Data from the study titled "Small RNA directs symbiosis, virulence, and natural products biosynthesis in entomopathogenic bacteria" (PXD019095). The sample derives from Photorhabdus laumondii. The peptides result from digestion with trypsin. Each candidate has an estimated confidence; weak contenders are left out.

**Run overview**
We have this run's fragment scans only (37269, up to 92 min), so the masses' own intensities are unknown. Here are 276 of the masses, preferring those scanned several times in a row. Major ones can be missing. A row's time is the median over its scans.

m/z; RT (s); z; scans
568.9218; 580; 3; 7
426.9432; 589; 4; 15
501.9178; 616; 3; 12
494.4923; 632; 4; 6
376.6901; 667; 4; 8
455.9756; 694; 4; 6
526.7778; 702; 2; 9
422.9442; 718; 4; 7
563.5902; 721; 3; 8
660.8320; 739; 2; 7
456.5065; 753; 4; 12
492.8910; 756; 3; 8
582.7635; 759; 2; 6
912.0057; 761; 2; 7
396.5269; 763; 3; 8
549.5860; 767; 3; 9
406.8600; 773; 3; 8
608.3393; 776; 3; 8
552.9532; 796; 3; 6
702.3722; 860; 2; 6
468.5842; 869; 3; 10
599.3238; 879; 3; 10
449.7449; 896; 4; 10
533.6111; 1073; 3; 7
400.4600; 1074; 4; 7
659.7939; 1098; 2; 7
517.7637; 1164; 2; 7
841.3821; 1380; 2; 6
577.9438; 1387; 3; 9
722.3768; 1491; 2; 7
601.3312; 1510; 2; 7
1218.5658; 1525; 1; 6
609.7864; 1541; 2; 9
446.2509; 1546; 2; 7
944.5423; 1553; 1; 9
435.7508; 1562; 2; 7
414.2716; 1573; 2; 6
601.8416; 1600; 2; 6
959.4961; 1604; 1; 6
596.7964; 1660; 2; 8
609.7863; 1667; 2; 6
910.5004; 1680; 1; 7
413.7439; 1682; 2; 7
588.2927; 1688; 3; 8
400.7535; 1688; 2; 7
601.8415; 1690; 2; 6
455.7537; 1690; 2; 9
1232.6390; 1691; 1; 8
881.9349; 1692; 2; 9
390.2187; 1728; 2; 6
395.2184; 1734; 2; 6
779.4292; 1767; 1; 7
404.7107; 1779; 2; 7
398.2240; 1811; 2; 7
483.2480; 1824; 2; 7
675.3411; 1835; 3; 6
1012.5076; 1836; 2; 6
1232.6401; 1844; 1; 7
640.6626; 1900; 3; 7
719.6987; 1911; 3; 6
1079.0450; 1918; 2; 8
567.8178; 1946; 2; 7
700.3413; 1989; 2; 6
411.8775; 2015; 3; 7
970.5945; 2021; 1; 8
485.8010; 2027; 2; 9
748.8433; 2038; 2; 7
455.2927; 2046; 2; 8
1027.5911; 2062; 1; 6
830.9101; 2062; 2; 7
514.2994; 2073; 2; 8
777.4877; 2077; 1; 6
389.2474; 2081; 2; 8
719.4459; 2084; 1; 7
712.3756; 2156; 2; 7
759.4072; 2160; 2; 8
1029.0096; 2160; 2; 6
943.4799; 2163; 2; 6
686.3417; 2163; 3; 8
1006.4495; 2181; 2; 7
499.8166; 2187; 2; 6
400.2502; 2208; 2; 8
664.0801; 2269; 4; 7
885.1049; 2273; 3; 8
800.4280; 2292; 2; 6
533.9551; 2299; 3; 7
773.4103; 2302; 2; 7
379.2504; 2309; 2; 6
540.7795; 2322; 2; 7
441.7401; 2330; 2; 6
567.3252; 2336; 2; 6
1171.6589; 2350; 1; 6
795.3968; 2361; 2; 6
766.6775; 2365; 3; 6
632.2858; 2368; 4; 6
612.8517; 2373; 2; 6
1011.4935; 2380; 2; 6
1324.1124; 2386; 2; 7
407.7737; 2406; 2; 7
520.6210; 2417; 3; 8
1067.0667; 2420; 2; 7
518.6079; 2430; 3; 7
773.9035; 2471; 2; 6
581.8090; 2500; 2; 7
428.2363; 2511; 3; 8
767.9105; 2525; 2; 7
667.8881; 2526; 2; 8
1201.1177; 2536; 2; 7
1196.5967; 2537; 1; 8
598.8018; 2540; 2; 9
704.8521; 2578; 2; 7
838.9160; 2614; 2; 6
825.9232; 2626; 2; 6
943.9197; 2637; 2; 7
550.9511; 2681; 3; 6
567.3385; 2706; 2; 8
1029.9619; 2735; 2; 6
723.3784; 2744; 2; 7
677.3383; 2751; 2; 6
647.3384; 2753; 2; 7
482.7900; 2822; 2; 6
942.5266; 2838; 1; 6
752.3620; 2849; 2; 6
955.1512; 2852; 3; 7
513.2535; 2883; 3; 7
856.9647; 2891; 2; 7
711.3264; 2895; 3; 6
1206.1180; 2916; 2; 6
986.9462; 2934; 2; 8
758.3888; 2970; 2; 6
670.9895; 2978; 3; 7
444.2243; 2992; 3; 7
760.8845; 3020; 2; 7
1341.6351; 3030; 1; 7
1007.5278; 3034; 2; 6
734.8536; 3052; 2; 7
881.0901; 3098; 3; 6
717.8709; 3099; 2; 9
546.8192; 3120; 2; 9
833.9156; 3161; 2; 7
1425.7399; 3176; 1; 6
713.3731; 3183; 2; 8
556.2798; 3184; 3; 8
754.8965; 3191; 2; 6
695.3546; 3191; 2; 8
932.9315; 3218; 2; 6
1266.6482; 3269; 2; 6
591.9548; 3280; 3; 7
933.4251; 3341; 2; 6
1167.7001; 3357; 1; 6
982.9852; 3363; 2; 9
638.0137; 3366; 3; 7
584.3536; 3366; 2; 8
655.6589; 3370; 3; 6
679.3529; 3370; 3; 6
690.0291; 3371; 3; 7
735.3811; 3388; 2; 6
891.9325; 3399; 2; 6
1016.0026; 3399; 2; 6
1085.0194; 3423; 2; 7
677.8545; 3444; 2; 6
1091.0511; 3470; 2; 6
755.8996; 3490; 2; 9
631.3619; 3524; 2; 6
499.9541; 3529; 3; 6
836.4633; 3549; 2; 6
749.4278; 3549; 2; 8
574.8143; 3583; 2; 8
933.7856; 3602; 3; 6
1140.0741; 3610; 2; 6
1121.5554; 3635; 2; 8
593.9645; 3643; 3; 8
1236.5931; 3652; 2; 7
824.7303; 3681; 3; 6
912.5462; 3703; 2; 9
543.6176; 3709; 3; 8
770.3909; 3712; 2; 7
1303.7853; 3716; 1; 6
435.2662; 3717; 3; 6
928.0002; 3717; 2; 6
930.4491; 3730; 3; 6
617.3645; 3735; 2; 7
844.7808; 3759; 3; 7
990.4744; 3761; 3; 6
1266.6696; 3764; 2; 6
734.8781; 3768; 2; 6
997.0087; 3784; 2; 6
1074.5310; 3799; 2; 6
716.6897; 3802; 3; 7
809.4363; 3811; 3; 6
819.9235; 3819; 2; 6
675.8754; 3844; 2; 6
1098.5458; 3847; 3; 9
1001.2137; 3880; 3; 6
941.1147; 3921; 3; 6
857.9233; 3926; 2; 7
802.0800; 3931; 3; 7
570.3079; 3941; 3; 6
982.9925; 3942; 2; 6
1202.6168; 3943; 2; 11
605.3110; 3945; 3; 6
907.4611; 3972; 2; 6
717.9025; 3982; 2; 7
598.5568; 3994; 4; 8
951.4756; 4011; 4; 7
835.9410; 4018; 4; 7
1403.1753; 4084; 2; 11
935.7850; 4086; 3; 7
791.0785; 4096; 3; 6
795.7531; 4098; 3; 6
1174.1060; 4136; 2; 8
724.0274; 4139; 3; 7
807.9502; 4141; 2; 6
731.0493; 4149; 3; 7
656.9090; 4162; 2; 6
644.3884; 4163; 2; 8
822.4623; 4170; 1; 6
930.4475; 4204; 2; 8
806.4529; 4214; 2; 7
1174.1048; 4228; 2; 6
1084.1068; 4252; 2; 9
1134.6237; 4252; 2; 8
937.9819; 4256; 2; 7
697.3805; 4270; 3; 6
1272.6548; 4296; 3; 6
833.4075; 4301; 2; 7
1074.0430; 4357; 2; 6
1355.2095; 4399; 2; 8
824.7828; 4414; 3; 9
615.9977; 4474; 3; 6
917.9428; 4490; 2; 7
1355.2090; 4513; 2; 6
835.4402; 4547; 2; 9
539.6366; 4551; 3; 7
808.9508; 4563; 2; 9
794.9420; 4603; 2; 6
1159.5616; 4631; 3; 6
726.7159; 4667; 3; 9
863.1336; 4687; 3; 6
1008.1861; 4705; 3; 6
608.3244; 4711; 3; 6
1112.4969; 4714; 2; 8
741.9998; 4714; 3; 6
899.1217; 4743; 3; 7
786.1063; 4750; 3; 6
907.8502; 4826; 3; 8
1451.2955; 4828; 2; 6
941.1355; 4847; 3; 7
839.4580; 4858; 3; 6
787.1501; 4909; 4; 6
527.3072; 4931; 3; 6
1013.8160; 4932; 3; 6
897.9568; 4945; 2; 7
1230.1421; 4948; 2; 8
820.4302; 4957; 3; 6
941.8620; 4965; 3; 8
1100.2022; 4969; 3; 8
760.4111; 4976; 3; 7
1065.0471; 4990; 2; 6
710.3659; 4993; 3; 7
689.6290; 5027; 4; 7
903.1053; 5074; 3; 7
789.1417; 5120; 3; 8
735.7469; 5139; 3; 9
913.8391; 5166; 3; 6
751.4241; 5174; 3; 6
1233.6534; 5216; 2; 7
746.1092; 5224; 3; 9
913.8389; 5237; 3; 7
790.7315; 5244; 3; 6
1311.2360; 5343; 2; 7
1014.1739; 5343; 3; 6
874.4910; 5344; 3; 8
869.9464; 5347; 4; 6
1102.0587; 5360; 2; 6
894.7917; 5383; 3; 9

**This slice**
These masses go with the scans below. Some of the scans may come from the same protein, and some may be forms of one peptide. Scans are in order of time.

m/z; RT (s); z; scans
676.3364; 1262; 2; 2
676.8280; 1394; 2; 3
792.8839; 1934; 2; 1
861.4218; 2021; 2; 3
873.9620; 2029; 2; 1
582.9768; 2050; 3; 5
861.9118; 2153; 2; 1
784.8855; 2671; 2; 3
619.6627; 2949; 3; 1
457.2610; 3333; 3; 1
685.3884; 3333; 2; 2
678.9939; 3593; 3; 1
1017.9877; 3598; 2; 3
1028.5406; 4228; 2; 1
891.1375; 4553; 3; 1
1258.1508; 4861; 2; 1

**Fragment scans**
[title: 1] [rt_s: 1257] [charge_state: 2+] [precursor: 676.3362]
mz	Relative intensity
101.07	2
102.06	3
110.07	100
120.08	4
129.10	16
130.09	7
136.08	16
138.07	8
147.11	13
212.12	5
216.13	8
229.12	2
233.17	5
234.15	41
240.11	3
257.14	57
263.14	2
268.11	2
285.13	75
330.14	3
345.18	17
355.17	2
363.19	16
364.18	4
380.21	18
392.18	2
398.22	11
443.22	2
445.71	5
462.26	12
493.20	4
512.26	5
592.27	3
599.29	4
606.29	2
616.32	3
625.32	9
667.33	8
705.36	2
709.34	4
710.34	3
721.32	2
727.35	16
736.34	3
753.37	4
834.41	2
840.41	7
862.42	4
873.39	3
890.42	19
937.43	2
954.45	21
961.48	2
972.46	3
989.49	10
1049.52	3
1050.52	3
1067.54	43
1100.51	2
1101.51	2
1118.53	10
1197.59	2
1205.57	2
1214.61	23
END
Plausible peptides:
1. HFINSQYVESK - 99%
From: Salicylaldehyde dehydrogenase (plu2349, Q7N4I8)
Labelled peaks:
imm(Q): 101.07
imm(E): 102.06
imm(H): 110.07
imm(F): 120.08
y1-18: 129.10
y1-17: 130.09
imm(Y): 136.08
y1: 147.11
y2-18: 216.13
internal VE: 229.12
y2: 234.15
a2: 257.14
internal YV: 263.14
b2: 285.13
internal NSQ: 330.14
y3-18: 345.18
b6-18^2+: 355.17
y3: 363.19
b6^2+: 364.18
b3-18: 380.21
internal YVE: 392.18
b3: 398.22
internal INSQ: 443.22
b7^2+: 445.71
y4: 462.26
internal NSQY: 493.20
b4: 512.26
b5: 599.29
y5: 625.32
precursor-18^2+: 667.33
b6-18: 709.34
b6-18 M+1: 710.34
b6: 727.35
y6-17: 736.34
y6: 753.37
y7: 840.41
a7: 862.42
b7-17: 873.39
b7: 890.42
y8-17: 937.43
y8: 954.45
a8: 961.48
b8-17: 972.46
b8: 989.49
y9-18: 1049.52
y9-17: 1050.52
y9: 1067.54
b9-18: 1100.51
b9-17: 1101.51
b9: 1118.53
y10-17: 1197.59
b10: 1205.57
y10: 1214.61

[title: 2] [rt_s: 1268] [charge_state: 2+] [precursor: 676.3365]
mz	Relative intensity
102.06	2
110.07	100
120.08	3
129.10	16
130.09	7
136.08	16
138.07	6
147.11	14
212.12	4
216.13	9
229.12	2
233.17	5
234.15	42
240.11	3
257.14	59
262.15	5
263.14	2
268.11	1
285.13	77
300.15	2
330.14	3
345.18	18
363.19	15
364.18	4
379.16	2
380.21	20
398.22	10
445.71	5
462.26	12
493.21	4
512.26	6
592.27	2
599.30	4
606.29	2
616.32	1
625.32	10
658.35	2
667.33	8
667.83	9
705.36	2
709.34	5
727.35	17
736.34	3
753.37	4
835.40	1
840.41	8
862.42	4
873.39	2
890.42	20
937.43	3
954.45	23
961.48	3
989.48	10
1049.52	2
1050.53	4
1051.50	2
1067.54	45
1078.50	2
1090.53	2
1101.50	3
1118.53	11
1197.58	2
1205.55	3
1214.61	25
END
Same precursor as scan 1 and at about the same time. Shared peaks include scan 1's y2, y3, y4, y5, y7, y8, y9 and y10.
Plausible peptides:
1. HFINSQYVESK - 99%
From: Salicylaldehyde dehydrogenase (plu2349, Q7N4I8)
Labelled peaks:
imm(E): 102.06
imm(H): 110.07
imm(F): 120.08
y1-18: 129.10
y1-17: 130.09
imm(Y): 136.08
y1: 147.11
y2-18: 216.13
internal VE: 229.12
y2: 234.15
a2: 257.14
internal YV: 263.14
b2: 285.13
b5^2+: 300.15
internal NSQ: 330.14
y3-18: 345.18
y3: 363.19
b6^2+: 364.18
internal SQY: 379.16
b3-18: 380.21
b3: 398.22
b7^2+: 445.71
y4: 462.26
internal NSQY: 493.21
b4: 512.26
b5: 599.30
y5: 625.32
precursor-18^2+: 667.33
precursor-17^2+: 667.83
b6-18: 709.34
b6: 727.35
y7: 840.41
a7: 862.42
b7-17: 873.39
b7: 890.42
y8-17: 937.43
y8: 954.45
a8: 961.48
b8: 989.48
y9-18: 1049.52
y9: 1067.54
a9: 1090.53
b9-17: 1101.50
b9: 1118.53
y10-17: 1197.58
b10: 1205.55
y10: 1214.61

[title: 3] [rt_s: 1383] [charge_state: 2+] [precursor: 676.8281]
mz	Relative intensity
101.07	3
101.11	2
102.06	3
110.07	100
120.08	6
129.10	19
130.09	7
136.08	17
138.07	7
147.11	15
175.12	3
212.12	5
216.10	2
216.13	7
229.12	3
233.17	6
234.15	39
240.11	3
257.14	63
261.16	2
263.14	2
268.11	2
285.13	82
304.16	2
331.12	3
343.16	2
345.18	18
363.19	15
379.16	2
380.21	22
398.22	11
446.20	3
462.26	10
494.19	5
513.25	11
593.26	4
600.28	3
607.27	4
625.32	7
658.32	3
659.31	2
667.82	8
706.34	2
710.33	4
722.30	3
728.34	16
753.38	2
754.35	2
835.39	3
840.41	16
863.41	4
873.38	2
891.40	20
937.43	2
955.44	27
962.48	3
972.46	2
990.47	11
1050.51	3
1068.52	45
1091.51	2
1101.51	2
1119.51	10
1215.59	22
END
Relative to scan 2, this peptide measures about 0.98 Da heavier. The peaks in common include scan 2's b2, b3, y1, y2, y3, y4, y5 and y7. Moved by the same mass, divided by the ion's charge: scan 2's b4 to 513.25, b5 to 600.28, b6 to 728.34, b7 to 891.40, b7^2+ to 446.20.
Plausible peptides:
1. HFIN[+0.9840]SQYVESK - 99%
From: Salicylaldehyde dehydrogenase (plu2349, Q7N4I8)
Labelled peaks:
imm(Q): 101.07
imm(K): 101.11
imm(E): 102.06
imm(H): 110.07
imm(F): 120.08
y1-18: 129.10
y1-17: 130.09
imm(Y): 136.08
y1: 147.11
internal SQ: 216.10
y2-18: 216.13
internal IN[+0.9840]: 229.12
internal FI-28: 233.17
y2: 234.15
a2: 257.14
internal FI: 261.16
internal YV: 263.14
b2: 285.13
internal N[+0.9840]SQ: 331.12
y3-18: 345.18
y3: 363.19
internal SQY: 379.16
b3-18: 380.21
b3: 398.22
b7^2+: 446.20
y4: 462.26
internal N[+0.9840]SQY: 494.19
b4: 513.25
b5: 600.28
y5: 625.32
precursor-18^2+: 667.82
b6-18: 710.33
b6: 728.34
y6: 753.38
y7: 840.41
a7: 863.41
b7: 891.40
y8-18: 937.43
y8: 955.44
a8: 962.48
b8-18: 972.46
b8: 990.47
y9-18: 1050.51
y9: 1068.52
a9: 1091.51
b9-18: 1101.51
b9: 1119.51
y10: 1215.59

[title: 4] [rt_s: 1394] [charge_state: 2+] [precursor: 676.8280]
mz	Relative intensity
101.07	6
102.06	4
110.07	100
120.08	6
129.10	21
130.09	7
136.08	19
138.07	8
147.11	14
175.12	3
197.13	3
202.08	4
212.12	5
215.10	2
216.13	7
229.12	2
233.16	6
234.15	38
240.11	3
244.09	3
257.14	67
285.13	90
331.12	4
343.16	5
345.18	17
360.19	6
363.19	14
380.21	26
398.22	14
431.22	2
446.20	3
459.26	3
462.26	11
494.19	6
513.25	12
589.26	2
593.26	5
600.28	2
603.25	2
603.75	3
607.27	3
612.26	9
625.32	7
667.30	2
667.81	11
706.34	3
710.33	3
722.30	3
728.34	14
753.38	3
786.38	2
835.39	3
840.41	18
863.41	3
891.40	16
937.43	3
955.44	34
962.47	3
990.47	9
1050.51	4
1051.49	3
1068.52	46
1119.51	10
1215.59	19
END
Same precursor as scan 3 and at about the same time. The peaks in common include scan 3's y3, y4, y5, y6, y7, y8, y9 and y10.
Plausible peptides:
1. HFIN[+0.9840]SQYVESK - 99%
From: Salicylaldehyde dehydrogenase (plu2349, Q7N4I8)
Labelled peaks:
imm(Q): 101.07
imm(E): 102.06
imm(H): 110.07
imm(F): 120.08
y1-18: 129.10
y1-17: 130.09
imm(Y): 136.08
y1: 147.11
y2-18: 216.13
internal IN[+0.9840]: 229.12
y2: 234.15
a2: 257.14
b2: 285.13
internal N[+0.9840]SQ: 331.12
y3-18: 345.18
y3: 363.19
b3-18: 380.21
b3: 398.22
b7^2+: 446.20
y4: 462.26
internal N[+0.9840]SQY: 494.19
b4: 513.25
b5: 600.28
y5: 625.32
b6-18: 710.33
b6: 728.34
y6: 753.38
y7: 840.41
a7: 863.41
b7: 891.40
y8-18: 937.43
y8: 955.44
a8: 962.47
b8: 990.47
y9-18: 1050.51
y9-17: 1051.49
y9: 1068.52
b9: 1119.51
y10: 1215.59

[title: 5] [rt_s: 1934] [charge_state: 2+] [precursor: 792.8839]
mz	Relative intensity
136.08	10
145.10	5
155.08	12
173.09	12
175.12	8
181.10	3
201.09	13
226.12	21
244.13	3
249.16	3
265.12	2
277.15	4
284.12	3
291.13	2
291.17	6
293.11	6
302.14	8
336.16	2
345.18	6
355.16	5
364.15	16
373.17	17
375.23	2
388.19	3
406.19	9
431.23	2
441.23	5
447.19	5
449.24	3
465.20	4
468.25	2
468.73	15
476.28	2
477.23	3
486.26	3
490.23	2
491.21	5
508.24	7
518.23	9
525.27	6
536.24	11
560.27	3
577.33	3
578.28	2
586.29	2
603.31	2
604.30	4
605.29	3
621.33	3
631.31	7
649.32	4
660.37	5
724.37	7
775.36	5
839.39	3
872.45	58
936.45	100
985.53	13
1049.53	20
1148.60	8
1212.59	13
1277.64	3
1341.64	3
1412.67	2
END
Plausible peptides:
1. ATAEYLPDM[+15.9949]TTSIR - 99%
From: Salicylaldehyde dehydrogenase (plu2349, Q7N4I8)
Labelled peaks:
imm(Y): 136.08
a2: 145.10
b2-18: 155.08
b2: 173.09
y1: 175.12
internal AE: 201.09
b3-18: 226.12
b3: 244.13
internal YL-28: 249.16
internal EY-28: 265.12
internal YL: 277.15
internal TAE-18: 284.12
internal EY: 293.11
internal TAE: 302.14
a4: 345.18
b4-18: 355.16
internal AEY: 364.15
b4: 373.17
y3: 375.23
internal EYL-18: 388.19
internal EYL: 406.19
internal TAEY: 465.20
y8^2+: 468.73
y4: 476.28
internal AEYL: 477.23
a5: 508.24
b5-18: 518.23
y9^2+: 525.27
b5: 536.24
y5: 577.33
a6: 621.33
b6-18: 631.31
b6: 649.32
y6-64: 660.37
y6: 724.37
y7: 839.39
y8-64: 872.45
y8: 936.45
y9-64: 985.53
y9: 1049.53
y10-64: 1148.60
y10: 1212.59
y11-64: 1277.64
y11: 1341.64
y12: 1412.67

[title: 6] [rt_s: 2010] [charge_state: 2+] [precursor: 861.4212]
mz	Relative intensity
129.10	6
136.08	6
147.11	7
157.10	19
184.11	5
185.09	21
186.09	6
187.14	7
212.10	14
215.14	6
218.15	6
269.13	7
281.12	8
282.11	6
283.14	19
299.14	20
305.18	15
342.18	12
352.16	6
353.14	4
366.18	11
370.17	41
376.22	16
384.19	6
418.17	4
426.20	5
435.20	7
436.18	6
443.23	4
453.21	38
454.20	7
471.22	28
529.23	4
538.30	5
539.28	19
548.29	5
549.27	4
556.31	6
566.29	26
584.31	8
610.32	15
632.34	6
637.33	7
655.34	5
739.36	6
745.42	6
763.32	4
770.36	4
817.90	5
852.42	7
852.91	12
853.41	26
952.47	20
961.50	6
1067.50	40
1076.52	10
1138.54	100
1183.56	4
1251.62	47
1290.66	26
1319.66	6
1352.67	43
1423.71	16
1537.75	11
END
Plausible peptides:
1. SPNATIADVNEAYASAK - 99%
From: Salicylaldehyde dehydrogenase (plu2349, Q7N4I8)
Labelled peaks:
y1-18: 129.10
imm(Y): 136.08
y1: 147.11
a2: 157.10
internal PN-28: 184.11
b2: 185.09
internal NA: 186.09
internal TI-28: 187.14
internal PN: 212.10
internal TI: 215.14
y2: 218.15
b3-18: 281.12
b3-17: 282.11
internal PNA: 283.14
b3: 299.14
y3: 305.18
a4: 342.18
b4-18: 352.16
b4-17: 353.14
b4: 370.17
y4: 376.22
internal PNAT: 384.19
a5: 443.23
b5-18: 453.21
b5: 471.22
y5: 539.28
a6: 556.31
b6-18: 566.29
b6: 584.31
y6: 610.32
b7-18: 637.33
b7: 655.34
y7: 739.36
b8: 770.36
y16^2+: 817.90
precursor-18^2+: 852.42
precursor-17^2+: 852.91
y8: 853.41
y9: 952.47
y10: 1067.50
y11: 1138.54
b12: 1183.56
y12: 1251.62
y13: 1352.67
y14: 1423.71
y15: 1537.75

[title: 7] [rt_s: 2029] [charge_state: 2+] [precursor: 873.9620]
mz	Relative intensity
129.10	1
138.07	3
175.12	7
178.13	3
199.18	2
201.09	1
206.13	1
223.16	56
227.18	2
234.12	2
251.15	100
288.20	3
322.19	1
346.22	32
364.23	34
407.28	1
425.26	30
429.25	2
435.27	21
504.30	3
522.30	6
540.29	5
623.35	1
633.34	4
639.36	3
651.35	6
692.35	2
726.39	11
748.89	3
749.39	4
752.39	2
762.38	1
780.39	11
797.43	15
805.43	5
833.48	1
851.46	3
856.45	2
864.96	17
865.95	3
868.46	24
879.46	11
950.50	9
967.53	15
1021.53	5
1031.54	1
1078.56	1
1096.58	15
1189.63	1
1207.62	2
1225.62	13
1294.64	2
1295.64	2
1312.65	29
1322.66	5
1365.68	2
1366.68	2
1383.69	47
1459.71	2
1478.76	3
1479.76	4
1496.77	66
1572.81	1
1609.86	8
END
Plausible peptides:
1. HLIASEEVAASVDHIR - 99%
From: Salicylaldehyde dehydrogenase (plu2349, Q7N4I8)
Labelled peaks:
y1: 175.12
internal LI-28: 199.18
a2: 223.16
internal LI: 227.18
b2: 251.15
y2: 288.20
b3-18: 346.22
b3: 364.23
a4: 407.28
y3: 425.26
b4: 435.27
b5-18: 504.30
b5: 522.30
y4: 540.29
a6: 623.35
b6-18: 633.34
y5: 639.36
b6: 651.35
y13^2+: 692.35
y6: 726.39
y14^2+: 748.89
y14^2+ M+1: 749.39
a7: 752.39
b7-18: 762.38
b7: 780.39
y7: 797.43
y15^2+: 805.43
a8: 851.46
precursor-18^2+: 864.96
y8: 868.46
b8: 879.46
b9: 950.50
y9: 967.53
b10: 1021.53
y10-18: 1078.56
y10: 1096.58
b12-18: 1189.63
y11: 1225.62
y12-18: 1294.64
y12-18 M+1: 1295.64
y12: 1312.65
b13: 1322.66
y13-18: 1365.68
y13-18 M+1: 1366.68
y13: 1383.69
b14: 1459.71
y14-18: 1478.76
y14-17: 1479.76
y14: 1496.77
b15: 1572.81
y15: 1609.86

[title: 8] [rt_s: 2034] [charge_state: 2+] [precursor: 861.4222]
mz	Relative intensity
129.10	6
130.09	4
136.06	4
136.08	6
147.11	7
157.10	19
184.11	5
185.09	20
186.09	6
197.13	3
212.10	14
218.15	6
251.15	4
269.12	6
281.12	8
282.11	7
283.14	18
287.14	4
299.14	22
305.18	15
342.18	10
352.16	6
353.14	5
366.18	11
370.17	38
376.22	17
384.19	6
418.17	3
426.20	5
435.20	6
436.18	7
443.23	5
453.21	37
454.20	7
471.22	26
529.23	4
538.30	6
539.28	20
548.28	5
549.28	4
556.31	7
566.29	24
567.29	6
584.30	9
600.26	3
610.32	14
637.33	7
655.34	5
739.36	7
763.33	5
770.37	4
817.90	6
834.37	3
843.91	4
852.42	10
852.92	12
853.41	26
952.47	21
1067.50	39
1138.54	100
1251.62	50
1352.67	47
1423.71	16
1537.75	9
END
The same precursor as scan 6 and at about the same time. The peaks in common include scan 6's y9, y10, y11, y12, y13, y14, y15 and y16^2+.
Plausible peptides:
1. SPNATIADVNEAYASAK - 99%
From: Salicylaldehyde dehydrogenase (plu2349, Q7N4I8)
Labelled peaks:
y1-18: 129.10
y1-17: 130.09
imm(Y): 136.08
y1: 147.11
a2: 157.10
internal PN-28: 184.11
b2: 185.09
internal NA: 186.09
internal PN: 212.10
y2: 218.15
internal NAT-18: 269.12
b3-18: 281.12
b3-17: 282.11
internal PNA: 283.14
internal NAT: 287.14
b3: 299.14
y3: 305.18
a4: 342.18
b4-18: 352.16
b4-17: 353.14
b4: 370.17
y4: 376.22
internal PNAT: 384.19
a5: 443.23
b5-18: 453.21
b5: 471.22
y5: 539.28
a6: 556.31
b6-18: 566.29
b6-18 M+1: 567.29
b6: 584.30
y6: 610.32
b7-18: 637.33
b7: 655.34
y7: 739.36
b8: 770.37
y16^2+: 817.90
precursor-18^2+: 852.42
precursor-17^2+: 852.92
y8: 853.41
y9: 952.47
y10: 1067.50
y11: 1138.54
y12: 1251.62
y13: 1352.67
y14: 1423.71
y15: 1537.75

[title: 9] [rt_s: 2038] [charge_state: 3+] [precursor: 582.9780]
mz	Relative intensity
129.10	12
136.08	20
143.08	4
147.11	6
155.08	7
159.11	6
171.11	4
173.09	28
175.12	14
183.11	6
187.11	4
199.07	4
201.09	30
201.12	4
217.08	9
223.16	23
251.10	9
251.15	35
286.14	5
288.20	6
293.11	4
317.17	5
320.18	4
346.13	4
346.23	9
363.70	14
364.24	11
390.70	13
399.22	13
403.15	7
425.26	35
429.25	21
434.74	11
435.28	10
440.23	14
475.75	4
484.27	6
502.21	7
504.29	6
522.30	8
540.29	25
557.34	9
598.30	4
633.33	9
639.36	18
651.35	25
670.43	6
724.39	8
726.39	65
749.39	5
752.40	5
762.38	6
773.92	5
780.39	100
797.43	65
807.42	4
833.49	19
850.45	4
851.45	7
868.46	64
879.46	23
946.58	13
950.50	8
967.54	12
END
The same neutral mass as scan 7, in a different charge state and at about the same time. Shared peaks include scan 7's y2, y3, y4, y5, y6, y7, y8 and y9.
Plausible peptides:
1. HLIASEEVAASVDHIR - 99%
From: Salicylaldehyde dehydrogenase (plu2349, Q7N4I8)
Labelled peaks:
internal AA: 143.08
internal SV-28: 159.11
internal VA: 171.11
y1: 175.12
internal SV: 187.11
internal SE-18: 199.07
internal SE: 217.08
a2: 223.16
b2: 251.15
y2: 288.20
b6-18^2+: 317.17
y5^2+: 320.18
internal SEE: 346.13
b3-18: 346.23
y6^2+: 363.70
b3: 364.24
b7^2+: 390.70
y7^2+: 399.22
y3: 425.26
y8^2+: 434.74
b8^2+: 440.23
b9^2+: 475.75
y9^2+: 484.27
b5-18: 504.29
b5: 522.30
y4: 540.29
b6-18: 633.33
y5: 639.36
b6: 651.35
y6: 726.39
a7: 752.40
b7-18: 762.38
b7: 780.39
y7: 797.43
y8-18: 850.45
a8: 851.45
y8: 868.46
b8: 879.46
b9: 950.50
y9: 967.54

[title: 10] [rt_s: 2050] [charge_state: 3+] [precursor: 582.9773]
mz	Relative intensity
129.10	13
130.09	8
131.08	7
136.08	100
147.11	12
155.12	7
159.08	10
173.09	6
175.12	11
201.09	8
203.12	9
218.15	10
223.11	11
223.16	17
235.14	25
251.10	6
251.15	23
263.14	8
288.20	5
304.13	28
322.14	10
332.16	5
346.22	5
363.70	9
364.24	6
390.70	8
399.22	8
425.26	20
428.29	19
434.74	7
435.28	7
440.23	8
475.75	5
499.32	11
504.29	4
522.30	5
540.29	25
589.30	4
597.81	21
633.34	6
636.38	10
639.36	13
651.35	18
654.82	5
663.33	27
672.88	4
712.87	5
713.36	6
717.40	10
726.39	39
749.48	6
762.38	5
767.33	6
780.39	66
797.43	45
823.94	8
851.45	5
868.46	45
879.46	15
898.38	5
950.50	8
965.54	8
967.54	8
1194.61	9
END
The same neutral mass as scan 7, in a different charge state and at about the same time. The peaks in common include that scan's y2, y3, y4, y5, y6, y7, y8 and y9.
Plausible peptides:
1. HLIASEEVAASVDHIR - 99%
From: Salicylaldehyde dehydrogenase (plu2349, Q7N4I8)
Labelled peaks:
internal AS-28: 131.08
internal AS: 159.08
y1: 175.12
a2: 223.16
b2: 251.15
y2: 288.20
b3-18: 346.22
y6^2+: 363.70
b3: 364.24
b7^2+: 390.70
y7^2+: 399.22
y3: 425.26
y8^2+: 434.74
b8^2+: 440.23
b9^2+: 475.75
b5-18: 504.29
b5: 522.30
y4: 540.29
b6-18: 633.34
y5: 639.36
b6: 651.35
y6: 726.39
b7-18: 762.38
b7: 780.39
y7: 797.43
y8: 868.46
b8: 879.46
b9: 950.50
y9: 967.54

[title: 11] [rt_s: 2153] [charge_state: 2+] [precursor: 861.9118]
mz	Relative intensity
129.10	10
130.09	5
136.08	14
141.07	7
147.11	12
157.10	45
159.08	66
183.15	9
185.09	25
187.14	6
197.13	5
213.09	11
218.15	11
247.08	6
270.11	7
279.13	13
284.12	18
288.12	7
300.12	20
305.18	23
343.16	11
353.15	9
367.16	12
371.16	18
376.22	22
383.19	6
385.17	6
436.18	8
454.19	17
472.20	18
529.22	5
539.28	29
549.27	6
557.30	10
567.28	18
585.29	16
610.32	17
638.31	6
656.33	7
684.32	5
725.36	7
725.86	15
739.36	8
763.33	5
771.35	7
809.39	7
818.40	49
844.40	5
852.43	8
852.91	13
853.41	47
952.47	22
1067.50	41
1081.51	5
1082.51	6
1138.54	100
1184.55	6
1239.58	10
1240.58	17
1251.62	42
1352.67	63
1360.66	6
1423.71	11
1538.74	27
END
Against scan 8, this peptide measures about 0.98 Da heavier. The peaks in common include scan 8's y7, y8, y9, y10, y11, y12, y13 and y14. Moved by the same mass: scan 8's b3 to 300.12, b4 to 371.16, b5 to 472.20, b6 to 585.29, b7 to 656.33.
Plausible peptides:
1. SPN[+0.9840]ATIADVNEAYASAK - 99%
From: Salicylaldehyde dehydrogenase (plu2349, Q7N4I8)
Labelled peaks:
y1-18: 129.10
y1-17: 130.09
imm(Y): 136.08
internal AS-18: 141.07
y1: 147.11
a2: 157.10
internal AS: 159.08
b2: 185.09
internal PN[+0.9840]: 213.09
y2: 218.15
internal N[+0.9840]AT-18: 270.11
internal PN[+0.9840]A: 284.12
internal N[+0.9840]AT: 288.12
b3: 300.12
y3: 305.18
a4: 343.16
b4-18: 353.15
b4: 371.16
y4: 376.22
internal PN[+0.9840]AT: 385.17
b5-18: 454.19
b5: 472.20
y5: 539.28
a6: 557.30
b6-18: 567.28
b6: 585.29
y6: 610.32
b7-18: 638.31
b7: 656.33
y7: 739.36
b8: 771.35
y16-18^2+: 809.39
y16^2+: 818.40
precursor-18^2+: 852.91
y8: 853.41
y9: 952.47
y10: 1067.50
y11: 1138.54
b12: 1184.55
y12: 1251.62
y13: 1352.67
y14: 1423.71
y15: 1538.74

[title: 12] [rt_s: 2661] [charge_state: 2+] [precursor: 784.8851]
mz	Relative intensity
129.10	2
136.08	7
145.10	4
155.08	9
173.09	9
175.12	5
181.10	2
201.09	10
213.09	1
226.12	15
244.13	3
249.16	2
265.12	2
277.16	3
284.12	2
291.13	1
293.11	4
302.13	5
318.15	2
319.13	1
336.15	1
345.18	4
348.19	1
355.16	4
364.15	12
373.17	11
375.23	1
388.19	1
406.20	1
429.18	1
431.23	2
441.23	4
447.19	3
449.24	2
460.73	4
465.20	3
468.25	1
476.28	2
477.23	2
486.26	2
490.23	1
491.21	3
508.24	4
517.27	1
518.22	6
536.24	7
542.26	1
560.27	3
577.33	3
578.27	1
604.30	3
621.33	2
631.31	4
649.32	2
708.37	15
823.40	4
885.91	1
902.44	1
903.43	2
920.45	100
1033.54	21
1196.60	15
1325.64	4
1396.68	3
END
Compared with scan 5, this peptide measures about 16.00 Da lighter. Recurring here: scan 5's b3, b4, b5, b6, y1, y3, y4 and y5. Moved by the same mass, divided by the ion's charge: scan 5's y6 to 708.37, y7 to 823.40, y8 to 920.45, y8^2+ to 460.73, y9 to 1033.54.
Plausible peptides:
1. ATAEYLPDMTTSIR - 99%
From: Salicylaldehyde dehydrogenase (plu2349, Q7N4I8)
Labelled peaks:
imm(Y): 136.08
a2: 145.10
b2-18: 155.08
b2: 173.09
y1: 175.12
internal AE: 201.09
internal PD: 213.09
b3-18: 226.12
b3: 244.13
internal YL-28: 249.16
internal EY-28: 265.12
internal YL: 277.16
internal TAE-18: 284.12
internal EY: 293.11
internal TAE: 302.13
a4: 345.18
b4-18: 355.16
internal AEY: 364.15
b4: 373.17
y3: 375.23
internal EYL-18: 388.19
internal EYL: 406.20
y8^2+: 460.73
internal TAEY: 465.20
y4: 476.28
internal AEYL: 477.23
a5: 508.24
y9^2+: 517.27
b5-18: 518.22
b5: 536.24
y5: 577.33
a6: 621.33
b6-18: 631.31
b6: 649.32
y6: 708.37
y7: 823.40
y8-18: 902.44
y8-17: 903.43
y8: 920.45
y9: 1033.54
y10: 1196.60
y11: 1325.64
y12: 1396.68

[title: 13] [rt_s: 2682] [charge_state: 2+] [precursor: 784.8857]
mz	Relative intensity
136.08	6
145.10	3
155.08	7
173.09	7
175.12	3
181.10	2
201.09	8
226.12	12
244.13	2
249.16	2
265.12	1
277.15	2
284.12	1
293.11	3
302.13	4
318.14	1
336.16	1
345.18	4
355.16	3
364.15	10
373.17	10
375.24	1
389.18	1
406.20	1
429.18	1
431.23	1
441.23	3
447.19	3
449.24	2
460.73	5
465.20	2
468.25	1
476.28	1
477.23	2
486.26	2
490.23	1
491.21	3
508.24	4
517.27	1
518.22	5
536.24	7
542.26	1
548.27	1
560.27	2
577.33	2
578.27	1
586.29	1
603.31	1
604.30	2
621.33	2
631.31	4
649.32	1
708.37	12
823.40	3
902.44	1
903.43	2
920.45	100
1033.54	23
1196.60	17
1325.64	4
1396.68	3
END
Same precursor as scan 12 and at about the same time. The peaks in common include that scan's y7, y8, y8^2+, y9, y9^2+, y10, y11 and y12.
Plausible peptides:
1. ATAEYLPDMTTSIR - 99%
From: Salicylaldehyde dehydrogenase (plu2349, Q7N4I8)
Labelled peaks:
imm(Y): 136.08
a2: 145.10
b2-18: 155.08
b2: 173.09
y1: 175.12
internal AE: 201.09
b3-18: 226.12
b3: 244.13
internal YL-28: 249.16
internal EY-28: 265.12
internal YL: 277.15
internal TAE-18: 284.12
internal EY: 293.11
internal TAE: 302.13
a4: 345.18
b4-18: 355.16
internal AEY: 364.15
b4: 373.17
y3: 375.24
internal EYL: 406.20
y8^2+: 460.73
internal TAEY: 465.20
y4: 476.28
internal AEYL: 477.23
a5: 508.24
y9^2+: 517.27
b5-18: 518.22
b5: 536.24
y5: 577.33
a6: 621.33
b6-18: 631.31
b6: 649.32
y6: 708.37
y7: 823.40
y8-18: 902.44
y8-17: 903.43
y8: 920.45
y9: 1033.54
y10: 1196.60
y11: 1325.64
y12: 1396.68

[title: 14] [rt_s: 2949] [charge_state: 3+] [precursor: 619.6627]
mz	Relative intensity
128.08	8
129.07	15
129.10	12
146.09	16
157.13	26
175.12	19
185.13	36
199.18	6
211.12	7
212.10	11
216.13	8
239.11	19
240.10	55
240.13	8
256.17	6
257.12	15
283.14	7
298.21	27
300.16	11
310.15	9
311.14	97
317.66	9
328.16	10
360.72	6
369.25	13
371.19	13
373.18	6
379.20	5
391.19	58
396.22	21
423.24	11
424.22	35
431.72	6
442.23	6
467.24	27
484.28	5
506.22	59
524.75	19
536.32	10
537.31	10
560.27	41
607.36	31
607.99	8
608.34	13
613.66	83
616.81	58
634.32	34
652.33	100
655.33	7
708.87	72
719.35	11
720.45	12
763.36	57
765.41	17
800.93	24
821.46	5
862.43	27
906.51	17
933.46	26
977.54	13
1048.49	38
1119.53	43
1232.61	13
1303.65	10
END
Plausible peptides:
1. QQALLALADAVEKN[+0.9840]SER - 99%
From: Salicylaldehyde dehydrogenase (plu2349, Q7N4I8)
Labelled peaks:
internal AL-28: 157.13
y1: 175.12
internal AL: 185.13
b2-18: 239.11
b2-17: 240.10
internal ALA: 256.17
b2: 257.12
internal ALL: 298.21
internal LAD: 300.16
b3-18: 310.15
b3-17: 311.14
y5^2+: 317.66
b3: 328.16
internal ALLA: 369.25
internal ALAD: 371.19
y3-18: 373.18
y3: 391.19
b4-18: 423.24
b4-17: 424.22
y7^2+: 431.72
y8^2+: 467.24
y4: 506.22
y9^2+: 524.75
b5-18: 536.32
b5-17: 537.31
y10^2+: 560.27
b6-18: 607.36
b6-17: 608.34
precursor-18^3+: 613.66
y11^2+: 616.81
y5: 634.32
y12^2+: 652.33
y13^2+: 708.87
y6: 763.36
y14^2+: 765.41
y15^2+: 800.93
y7: 862.43
b9-18: 906.51
y8: 933.46
b10-18: 977.54
y9: 1048.49
y10: 1119.53
y11: 1232.61
y12: 1303.65

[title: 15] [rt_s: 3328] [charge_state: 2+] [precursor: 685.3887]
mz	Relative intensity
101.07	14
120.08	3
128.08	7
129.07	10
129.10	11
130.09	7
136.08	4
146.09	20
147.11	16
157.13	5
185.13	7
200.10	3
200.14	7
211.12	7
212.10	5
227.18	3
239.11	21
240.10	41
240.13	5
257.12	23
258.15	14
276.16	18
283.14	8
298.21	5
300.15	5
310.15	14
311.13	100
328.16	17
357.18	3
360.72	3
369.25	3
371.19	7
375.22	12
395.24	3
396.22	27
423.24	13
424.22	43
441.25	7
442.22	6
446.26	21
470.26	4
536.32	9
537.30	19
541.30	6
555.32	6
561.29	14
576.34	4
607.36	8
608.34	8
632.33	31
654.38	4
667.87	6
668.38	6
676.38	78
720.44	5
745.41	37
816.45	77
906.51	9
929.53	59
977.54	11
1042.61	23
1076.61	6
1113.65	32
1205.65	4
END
Relative to scan 14, this peptide measures about 487.20 Da lighter. Recurring here: that scan's b2 and b3. Moved by the same mass: scan 14's y5 to 147.11 (y1 here), y6 to 276.16 (y2 here), y7 to 375.22 (y3 here), y8 to 446.26 (y4 here), y9 to 561.29 (y5 here).
Plausible peptides:
1. QQALLALADAVEK - 99%
From: Salicylaldehyde dehydrogenase (plu2349, Q7N4I8)
Labelled peaks:
a1: 101.07
y1-18: 129.10
y1-17: 130.09
y1: 147.11
internal AL-28: 157.13
internal AL: 185.13
internal QA: 200.10
internal LL: 227.18
b2-18: 239.11
b2-17: 240.10
b2: 257.12
y2-18: 258.15
y2: 276.16
internal ALL: 298.21
internal LAD: 300.15
b3-18: 310.15
b3-17: 311.13
b3: 328.16
internal ADAV: 357.18
internal ALLA: 369.25
internal ALAD: 371.19
y3: 375.22
b4-18: 423.24
b4-17: 424.22
b4: 441.25
y4: 446.26
b5-18: 536.32
b5-17: 537.30
y5: 561.29
b6-18: 607.36
b6-17: 608.34
y6: 632.33
precursor-18^2+: 676.38
b7-18: 720.44
y7: 745.41
y8: 816.45
b9-18: 906.51
y9: 929.53
b10-18: 977.54
y10: 1042.61
b11-18: 1076.61
y11: 1113.65
b12-18: 1205.65

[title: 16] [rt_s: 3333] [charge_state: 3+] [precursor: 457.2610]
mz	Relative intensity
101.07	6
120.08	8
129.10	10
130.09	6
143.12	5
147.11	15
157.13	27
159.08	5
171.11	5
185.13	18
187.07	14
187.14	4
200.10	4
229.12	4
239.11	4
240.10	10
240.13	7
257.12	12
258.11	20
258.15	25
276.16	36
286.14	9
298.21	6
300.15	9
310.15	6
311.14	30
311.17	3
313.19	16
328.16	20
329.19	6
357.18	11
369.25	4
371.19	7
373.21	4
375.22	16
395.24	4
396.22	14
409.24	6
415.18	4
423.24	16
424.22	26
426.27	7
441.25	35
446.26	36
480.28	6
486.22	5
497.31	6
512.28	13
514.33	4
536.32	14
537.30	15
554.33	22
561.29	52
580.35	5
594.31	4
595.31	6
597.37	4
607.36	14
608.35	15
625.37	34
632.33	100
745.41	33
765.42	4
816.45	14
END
The same neutral mass as scan 15, at another charge and at about the same time. The peaks in common include that scan's y1, y2, y3, y4, y5, y6, y7 and y8.
Plausible peptides:
1. QQALLALADAVEK - 99%
From: Salicylaldehyde dehydrogenase (plu2349, Q7N4I8)
Labelled peaks:
a1: 101.07
y1-18: 129.10
y1-17: 130.09
internal AV-28: 143.12
y1: 147.11
internal AL-28: 157.13
internal AD-28: 159.08
internal AV: 171.11
internal AL: 185.13
internal AD: 187.07
internal QA: 200.10
internal VE: 229.12
b2-18: 239.11
b2-17: 240.10
b2: 257.12
internal ADA: 258.11
y2-18: 258.15
y2: 276.16
internal DAV: 286.14
internal ALL: 298.21
internal LAD: 300.15
b3-18: 310.15
b3-17: 311.14
internal QAL: 313.19
b3: 328.16
internal ADAV: 357.18
internal ALLA: 369.25
internal ALAD: 371.19
y7^2+: 373.21
y3: 375.22
internal DAVE: 415.18
b4-18: 423.24
b4-17: 424.22
internal QALL: 426.27
b4: 441.25
y4: 446.26
b5-18: 536.32
b5-17: 537.30
b5: 554.33
y5: 561.29
a6: 597.37
b6-18: 607.36
b6-17: 608.35
b6: 625.37
y6: 632.33
y7: 745.41
y8: 816.45

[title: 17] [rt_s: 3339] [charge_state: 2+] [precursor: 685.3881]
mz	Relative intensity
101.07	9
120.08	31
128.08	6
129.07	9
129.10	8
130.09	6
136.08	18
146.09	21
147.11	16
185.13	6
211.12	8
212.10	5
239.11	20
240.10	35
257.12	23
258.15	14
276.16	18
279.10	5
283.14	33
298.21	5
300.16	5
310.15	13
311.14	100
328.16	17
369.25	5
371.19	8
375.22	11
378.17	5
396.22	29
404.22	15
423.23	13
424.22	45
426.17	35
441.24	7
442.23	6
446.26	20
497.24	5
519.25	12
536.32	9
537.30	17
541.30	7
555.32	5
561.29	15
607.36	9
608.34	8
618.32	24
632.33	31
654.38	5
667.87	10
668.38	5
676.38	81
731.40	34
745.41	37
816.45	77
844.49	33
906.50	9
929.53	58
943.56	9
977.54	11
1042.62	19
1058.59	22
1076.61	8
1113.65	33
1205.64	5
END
The same neutral mass as scan 16, at another charge and at about the same time. Shared peaks include that scan's y1, y2, y3, y4, y5, y6, y7 and y8.
Plausible peptides:
1. QQALLALADAVEK - 99%
From: Salicylaldehyde dehydrogenase (plu2349, Q7N4I8)
Labelled peaks:
a1: 101.07
y1-18: 129.10
y1-17: 130.09
y1: 147.11
internal AL: 185.13
b2-18: 239.11
b2-17: 240.10
b2: 257.12
y2-18: 258.15
y2: 276.16
internal ALL: 298.21
internal LAD: 300.16
b3-18: 310.15
b3-17: 311.14
b3: 328.16
internal ALLA: 369.25
internal ALAD: 371.19
y3: 375.22
b4-18: 423.23
b4-17: 424.22
b4: 441.24
y4: 446.26
b5-18: 536.32
b5-17: 537.30
y5: 561.29
b6-18: 607.36
b6-17: 608.34
y6: 632.33
precursor-18^2+: 676.38
y7: 745.41
y8: 816.45
b9-18: 906.50
y9: 929.53
b10-18: 977.54
y10: 1042.62
b11-18: 1076.61
y11: 1113.65

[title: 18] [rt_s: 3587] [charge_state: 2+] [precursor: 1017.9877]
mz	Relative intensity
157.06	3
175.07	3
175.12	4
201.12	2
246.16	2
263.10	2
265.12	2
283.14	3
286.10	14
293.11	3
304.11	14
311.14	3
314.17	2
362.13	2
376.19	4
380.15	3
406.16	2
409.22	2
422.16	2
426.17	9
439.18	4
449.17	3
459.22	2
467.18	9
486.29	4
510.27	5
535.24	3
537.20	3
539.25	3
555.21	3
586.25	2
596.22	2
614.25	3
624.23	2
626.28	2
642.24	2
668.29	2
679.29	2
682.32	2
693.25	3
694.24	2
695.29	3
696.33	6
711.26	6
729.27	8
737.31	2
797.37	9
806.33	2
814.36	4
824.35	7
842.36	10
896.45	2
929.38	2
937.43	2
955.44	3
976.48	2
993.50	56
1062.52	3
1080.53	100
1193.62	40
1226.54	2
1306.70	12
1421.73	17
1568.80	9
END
Plausible peptides:
1. SSEYFDLISPVTGETYAR - 99%
From: Salicylaldehyde dehydrogenase (plu2349, Q7N4I8)
Labelled peaks:
b2-18: 157.06
b2: 175.07
y1: 175.12
internal IS: 201.12
y2: 246.16
internal FD: 263.10
internal TY: 265.12
internal YF-28: 283.14
b3-18: 286.10
internal EY: 293.11
b3: 304.11
internal YF: 311.14
internal SEY-18: 362.13
internal FDL: 376.19
internal SEY: 380.15
y3: 409.22
internal YFD: 426.17
a4: 439.18
b4-18: 449.17
b4: 467.18
y4: 510.27
internal YFDL: 539.25
internal EYFD: 555.21
a5: 586.25
b5: 614.25
y6: 696.33
b6-18: 711.26
b6: 729.27
y7: 797.37
a7: 814.36
b7-18: 824.35
b7: 842.36
y8: 896.45
b8-18: 937.43
b8: 955.44
y9-17: 976.48
y9: 993.50
y10-18: 1062.52
y10: 1080.53
y11: 1193.62
y12: 1306.70
y13: 1421.73
y14: 1568.80

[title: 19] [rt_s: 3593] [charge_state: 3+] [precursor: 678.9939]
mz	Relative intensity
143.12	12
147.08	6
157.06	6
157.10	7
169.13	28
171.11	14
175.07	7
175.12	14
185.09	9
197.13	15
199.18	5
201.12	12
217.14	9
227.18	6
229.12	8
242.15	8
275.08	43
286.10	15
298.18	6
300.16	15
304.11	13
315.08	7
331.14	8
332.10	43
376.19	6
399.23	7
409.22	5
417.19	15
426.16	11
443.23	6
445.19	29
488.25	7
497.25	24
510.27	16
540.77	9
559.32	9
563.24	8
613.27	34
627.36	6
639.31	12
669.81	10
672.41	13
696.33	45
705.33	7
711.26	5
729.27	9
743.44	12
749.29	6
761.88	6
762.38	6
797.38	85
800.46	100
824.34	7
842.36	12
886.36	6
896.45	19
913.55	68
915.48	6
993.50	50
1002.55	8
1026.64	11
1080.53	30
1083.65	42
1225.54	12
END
The same neutral mass as scan 18, at another charge and at about the same time. Recurring here: that scan's y1, y3, y4, y6, y7, y8, y9 and y10.
Plausible peptides:
1. SSEYFDLISPVTGETYAR - 99%
From: Salicylaldehyde dehydrogenase (plu2349, Q7N4I8)
Labelled peaks:
a2: 147.08
b2-18: 157.06
b2: 175.07
y1: 175.12
b3-18: 286.10
internal ISP: 298.18
b3: 304.11
internal FDL: 376.19
y3: 409.22
internal YFD: 426.16
y9-18^2+: 488.25
y9^2+: 497.25
y4: 510.27
y10^2+: 540.77
y5: 639.31
y6: 696.33
b6-18: 711.26
b6: 729.27
y7: 797.38
b7-18: 824.34
b7: 842.36
y8: 896.45
y9: 993.50
y10: 1080.53

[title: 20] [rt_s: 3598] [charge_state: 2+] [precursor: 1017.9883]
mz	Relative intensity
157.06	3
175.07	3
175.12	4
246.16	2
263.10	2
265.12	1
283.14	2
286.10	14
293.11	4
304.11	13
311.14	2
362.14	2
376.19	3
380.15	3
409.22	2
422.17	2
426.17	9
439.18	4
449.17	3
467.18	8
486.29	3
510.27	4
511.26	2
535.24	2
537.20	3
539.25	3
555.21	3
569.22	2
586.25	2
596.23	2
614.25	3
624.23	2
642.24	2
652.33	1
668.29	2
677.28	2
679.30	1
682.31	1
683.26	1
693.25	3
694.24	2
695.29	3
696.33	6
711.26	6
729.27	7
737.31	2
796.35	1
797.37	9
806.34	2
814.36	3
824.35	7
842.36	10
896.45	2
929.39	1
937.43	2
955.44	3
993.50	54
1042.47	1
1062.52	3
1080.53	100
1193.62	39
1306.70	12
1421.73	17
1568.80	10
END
The same precursor as scan 18 and at about the same time. Shared peaks include that scan's y7, y8, y9, y10, y11, y12, y13 and y14.
Plausible peptides:
1. SSEYFDLISPVTGETYAR - 99%
From: Salicylaldehyde dehydrogenase (plu2349, Q7N4I8)
Labelled peaks:
b2-18: 157.06
b2: 175.07
y1: 175.12
y2: 246.16
internal FD: 263.10
internal TY: 265.12
internal YF-28: 283.14
b3-18: 286.10
internal EY: 293.11
b3: 304.11
internal YF: 311.14
internal SEY-18: 362.14
internal FDL: 376.19
internal SEY: 380.15
y3: 409.22
internal YFD: 426.17
a4: 439.18
b4-18: 449.17
b4: 467.18
y4: 510.27
internal YFDL: 539.25
internal EYFD: 555.21
a5: 586.25
b5-18: 596.23
b5: 614.25
y6: 696.33
b6-18: 711.26
b6: 729.27
y7: 797.37
a7: 814.36
b7-18: 824.35
b7: 842.36
y8: 896.45
b8-18: 937.43
b8: 955.44
y9: 993.50
b9: 1042.47
y10-18: 1062.52
y10: 1080.53
y11: 1193.62
y12: 1306.70
y13: 1421.73
y14: 1568.80

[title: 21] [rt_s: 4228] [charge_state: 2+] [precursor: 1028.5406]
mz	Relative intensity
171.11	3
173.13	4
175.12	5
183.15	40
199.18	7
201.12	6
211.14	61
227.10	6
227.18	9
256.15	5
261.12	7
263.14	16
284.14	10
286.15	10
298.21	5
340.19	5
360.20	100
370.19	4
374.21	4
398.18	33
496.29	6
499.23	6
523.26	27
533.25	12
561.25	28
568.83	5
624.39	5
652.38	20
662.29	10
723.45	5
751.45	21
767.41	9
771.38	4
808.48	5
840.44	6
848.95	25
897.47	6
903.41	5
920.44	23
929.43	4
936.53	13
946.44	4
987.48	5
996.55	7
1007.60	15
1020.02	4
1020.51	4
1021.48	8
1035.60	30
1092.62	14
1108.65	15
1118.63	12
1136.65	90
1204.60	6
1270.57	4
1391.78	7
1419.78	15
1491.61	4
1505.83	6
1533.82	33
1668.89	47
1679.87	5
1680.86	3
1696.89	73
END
Plausible peptides:
1. REPLGVVGQVTPWNYPLM - 99%
From: Salicylaldehyde dehydrogenase (plu2349, Q7N4I8)
Labelled peaks:
internal LG: 171.11
internal VT-28: 173.13
internal PL-28: 183.15
internal VT: 201.12
internal PL: 211.14
internal EP: 227.10
internal PW-28: 256.15
internal YP: 261.12
y2: 263.14
internal PW: 284.14
b2: 286.15
internal EPL: 340.19
y3: 360.20
internal YPL: 374.21
internal PWN: 398.18
b4: 496.29
internal TPWN: 499.23
y4: 523.26
internal PWNY: 561.25
b11^2+: 568.83
a6: 624.39
b6: 652.38
a7: 723.45
b7: 751.45
b14^2+: 767.41
internal PWNYPL: 771.38
b15-17^2+: 840.44
b15^2+: 848.95
b16^2+: 897.47
y7-17: 903.41
y7: 920.44
b9: 936.53
a10: 1007.60
precursor-17^2+: 1020.02
precursor-17^2+ M+1: 1020.51
y8: 1021.48
b10: 1035.60
a11: 1108.65
b11-18: 1118.63
b11: 1136.65
a13: 1391.78
b13: 1419.78
a14: 1505.83
b14: 1533.82
a15: 1668.89
b15-17: 1679.87
b15-17 M+1: 1680.86
b15: 1696.89

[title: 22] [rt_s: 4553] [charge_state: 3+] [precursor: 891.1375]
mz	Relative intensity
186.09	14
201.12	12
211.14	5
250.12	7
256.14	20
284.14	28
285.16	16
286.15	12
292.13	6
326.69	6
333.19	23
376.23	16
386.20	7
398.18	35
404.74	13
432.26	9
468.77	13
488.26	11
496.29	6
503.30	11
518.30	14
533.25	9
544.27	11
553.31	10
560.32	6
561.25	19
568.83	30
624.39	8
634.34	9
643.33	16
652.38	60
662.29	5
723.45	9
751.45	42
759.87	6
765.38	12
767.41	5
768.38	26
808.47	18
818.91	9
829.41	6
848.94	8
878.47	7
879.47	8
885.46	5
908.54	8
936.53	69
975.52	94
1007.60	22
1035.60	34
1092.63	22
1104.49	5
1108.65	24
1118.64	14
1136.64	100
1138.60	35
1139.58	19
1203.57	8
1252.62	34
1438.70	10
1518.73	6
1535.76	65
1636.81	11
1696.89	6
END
Relative to scan 21, the neutral mass is about 615.32 Da heavier. Recurring here: that scan's b7, b9, b10, b11, b11^2+, b14^2+, b15 and b15^2+. Shifted by that mass: scan 21's y2 to 878.47 (y7 here), y3 to 975.52 (y8 here), y7 to 1535.76 (y12 here), y8 to 1636.81 (y13 here).
Plausible peptides:
1. REPLGVVGQVTPWNYPLMMAVWK - 99%
From: Salicylaldehyde dehydrogenase (plu2349, Q7N4I8)
Labelled peaks:
internal GQ: 186.09
internal VT: 201.12
internal PL: 211.14
internal PW-28: 256.14
internal PW: 284.14
internal VGQ: 285.16
b2: 286.15
b6^2+: 326.69
y2: 333.19
b7^2+: 376.23
internal GQVT: 386.20
internal PWN: 398.18
b8^2+: 404.74
y3: 432.26
b9^2+: 468.77
y8^2+: 488.26
b4: 496.29
y4: 503.30
b10^2+: 518.30
internal PLMMA: 544.27
b5: 553.31
b11-17^2+: 560.32
internal PWNY: 561.25
b11^2+: 568.83
a6: 624.39
y5: 634.34
internal PLMMAV: 643.33
b6: 652.38
a7: 723.45
b7: 751.45
y12-17^2+: 759.87
y6: 765.38
b14^2+: 767.41
y12^2+: 768.38
b8: 808.47
y13^2+: 818.91
b15^2+: 848.94
y7: 878.47
y7 M+1: 879.47
precursor-17^3+: 885.46
a9: 908.54
b9: 936.53
y8: 975.52
a10: 1007.60
b10: 1035.60
a11: 1108.65
b11-18: 1118.64
b11: 1136.64
y10: 1252.62
y11: 1438.70
y12-17: 1518.73
y12: 1535.76
y13: 1636.81
b15: 1696.89

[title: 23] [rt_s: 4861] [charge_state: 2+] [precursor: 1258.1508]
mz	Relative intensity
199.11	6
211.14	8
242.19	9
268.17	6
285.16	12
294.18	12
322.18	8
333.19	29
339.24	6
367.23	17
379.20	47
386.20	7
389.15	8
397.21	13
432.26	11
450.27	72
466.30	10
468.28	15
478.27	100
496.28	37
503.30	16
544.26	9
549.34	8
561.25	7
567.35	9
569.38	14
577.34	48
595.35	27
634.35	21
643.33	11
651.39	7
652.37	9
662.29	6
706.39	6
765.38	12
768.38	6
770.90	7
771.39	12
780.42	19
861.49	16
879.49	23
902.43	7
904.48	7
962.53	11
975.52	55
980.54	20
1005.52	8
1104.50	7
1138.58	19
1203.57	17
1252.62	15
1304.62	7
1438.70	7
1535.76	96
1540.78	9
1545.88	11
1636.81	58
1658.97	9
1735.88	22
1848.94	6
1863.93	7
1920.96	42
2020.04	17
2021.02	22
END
Against scan 22, the neutral mass is about 156.10 Da lighter. Shared peaks include that scan's y4, y6, y8, y10, y11, y12, y12^2+ and y13. Shifted by that mass: that scan's b5 to 397.21 (b4 here), b6 to 496.28 (b5 here), b7 to 595.35 (b6 here), b8 to 652.37 (b7 here), b9 to 780.42 (b8 here).
Plausible peptides:
1. EPLGVVGQVTPWNYPLMMAVWK - 99%
From: Salicylaldehyde dehydrogenase (plu2349, Q7N4I8)
Labelled peaks:
a2: 199.11
internal PL: 211.14
internal PLG: 268.17
internal VGQ: 285.16
b3-18: 322.18
y2: 333.19
internal PLGV: 367.23
b4-18: 379.20
internal GQVT: 386.20
b4: 397.21
y3: 432.26
internal PLGVV: 466.30
a5: 468.28
b5-18: 478.27
b5: 496.28
y4: 503.30
internal PLMMA: 544.26
internal PWNY: 561.25
a6: 567.35
b6-18: 577.34
b6: 595.35
internal PLMMAV: 643.33
b7: 652.37
y6: 765.38
y12^2+: 768.38
internal PWNYPL: 771.39
b8: 780.42
b9-18: 861.49
b9: 879.49
b10-18: 962.53
y8: 975.52
b10: 980.54
y9: 1138.58
y10: 1252.62
y11: 1438.70
y12: 1535.76
b14: 1540.78
y13: 1636.81
y14: 1735.88
y15: 1863.93
y16: 1920.96
Likely co-fragmented peptide: C[+57.0215]DLIADGIIGAVEEVGVHVPVVVR, charge 2, m/z 1258.68; its peaks: b3 389.15, y5 569.38, y15 1545.88, y16 1658.97

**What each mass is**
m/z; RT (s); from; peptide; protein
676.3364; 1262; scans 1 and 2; HFINSQYVESK; Salicylaldehyde dehydrogenase (Q7N4I8)
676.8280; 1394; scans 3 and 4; HFIN[+0.9840]SQYVESK; Salicylaldehyde dehydrogenase (Q7N4I8)
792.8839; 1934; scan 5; ATAEYLPDM[+15.9949]TTSIR; Salicylaldehyde dehydrogenase (Q7N4I8)
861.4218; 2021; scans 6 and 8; SPNATIADVNEAYASAK; Salicylaldehyde dehydrogenase (Q7N4I8)
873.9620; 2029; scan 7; HLIASEEVAASVDHIR; Salicylaldehyde dehydrogenase (Q7N4I8)
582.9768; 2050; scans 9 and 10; HLIASEEVAASVDHIR; Salicylaldehyde dehydrogenase (Q7N4I8)
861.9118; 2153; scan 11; SPN[+0.9840]ATIADVNEAYASAK; Salicylaldehyde dehydrogenase (Q7N4I8)
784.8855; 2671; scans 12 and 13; ATAEYLPDMTTSIR; Salicylaldehyde dehydrogenase (Q7N4I8)
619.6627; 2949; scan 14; QQALLALADAVEKN[+0.9840]SER; Salicylaldehyde dehydrogenase (Q7N4I8)
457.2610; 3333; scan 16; QQALLALADAVEK; Salicylaldehyde dehydrogenase (Q7N4I8)
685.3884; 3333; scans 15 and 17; QQALLALADAVEK; Salicylaldehyde dehydrogenase (Q7N4I8)
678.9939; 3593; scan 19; SSEYFDLISPVTGETYAR; Salicylaldehyde dehydrogenase (Q7N4I8)
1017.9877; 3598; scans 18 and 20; SSEYFDLISPVTGETYAR; Salicylaldehyde dehydrogenase (Q7N4I8)
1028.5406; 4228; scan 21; REPLGVVGQVTPWNYPLM; Salicylaldehyde dehydrogenase (Q7N4I8)
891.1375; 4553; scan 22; REPLGVVGQVTPWNYPLMMAVWK; Salicylaldehyde dehydrogenase (Q7N4I8)
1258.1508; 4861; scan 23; EPLGVVGQVTPWNYPLMMAVWK; Salicylaldehyde dehydrogenase (Q7N4I8)

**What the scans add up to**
- Scans 1, 2, 3, 4, 5, 6, 7, 8, 9, 10, 11, 12, 13, 14, 15, 16, 17, 18, 19, 20, 21, 22 and 23: 10 peptides of Salicylaldehyde dehydrogenase (plu2349, Q7N4I8). These scans cover residues 8-53, 68-84, 98-113 and 126-162 of its 476 residues.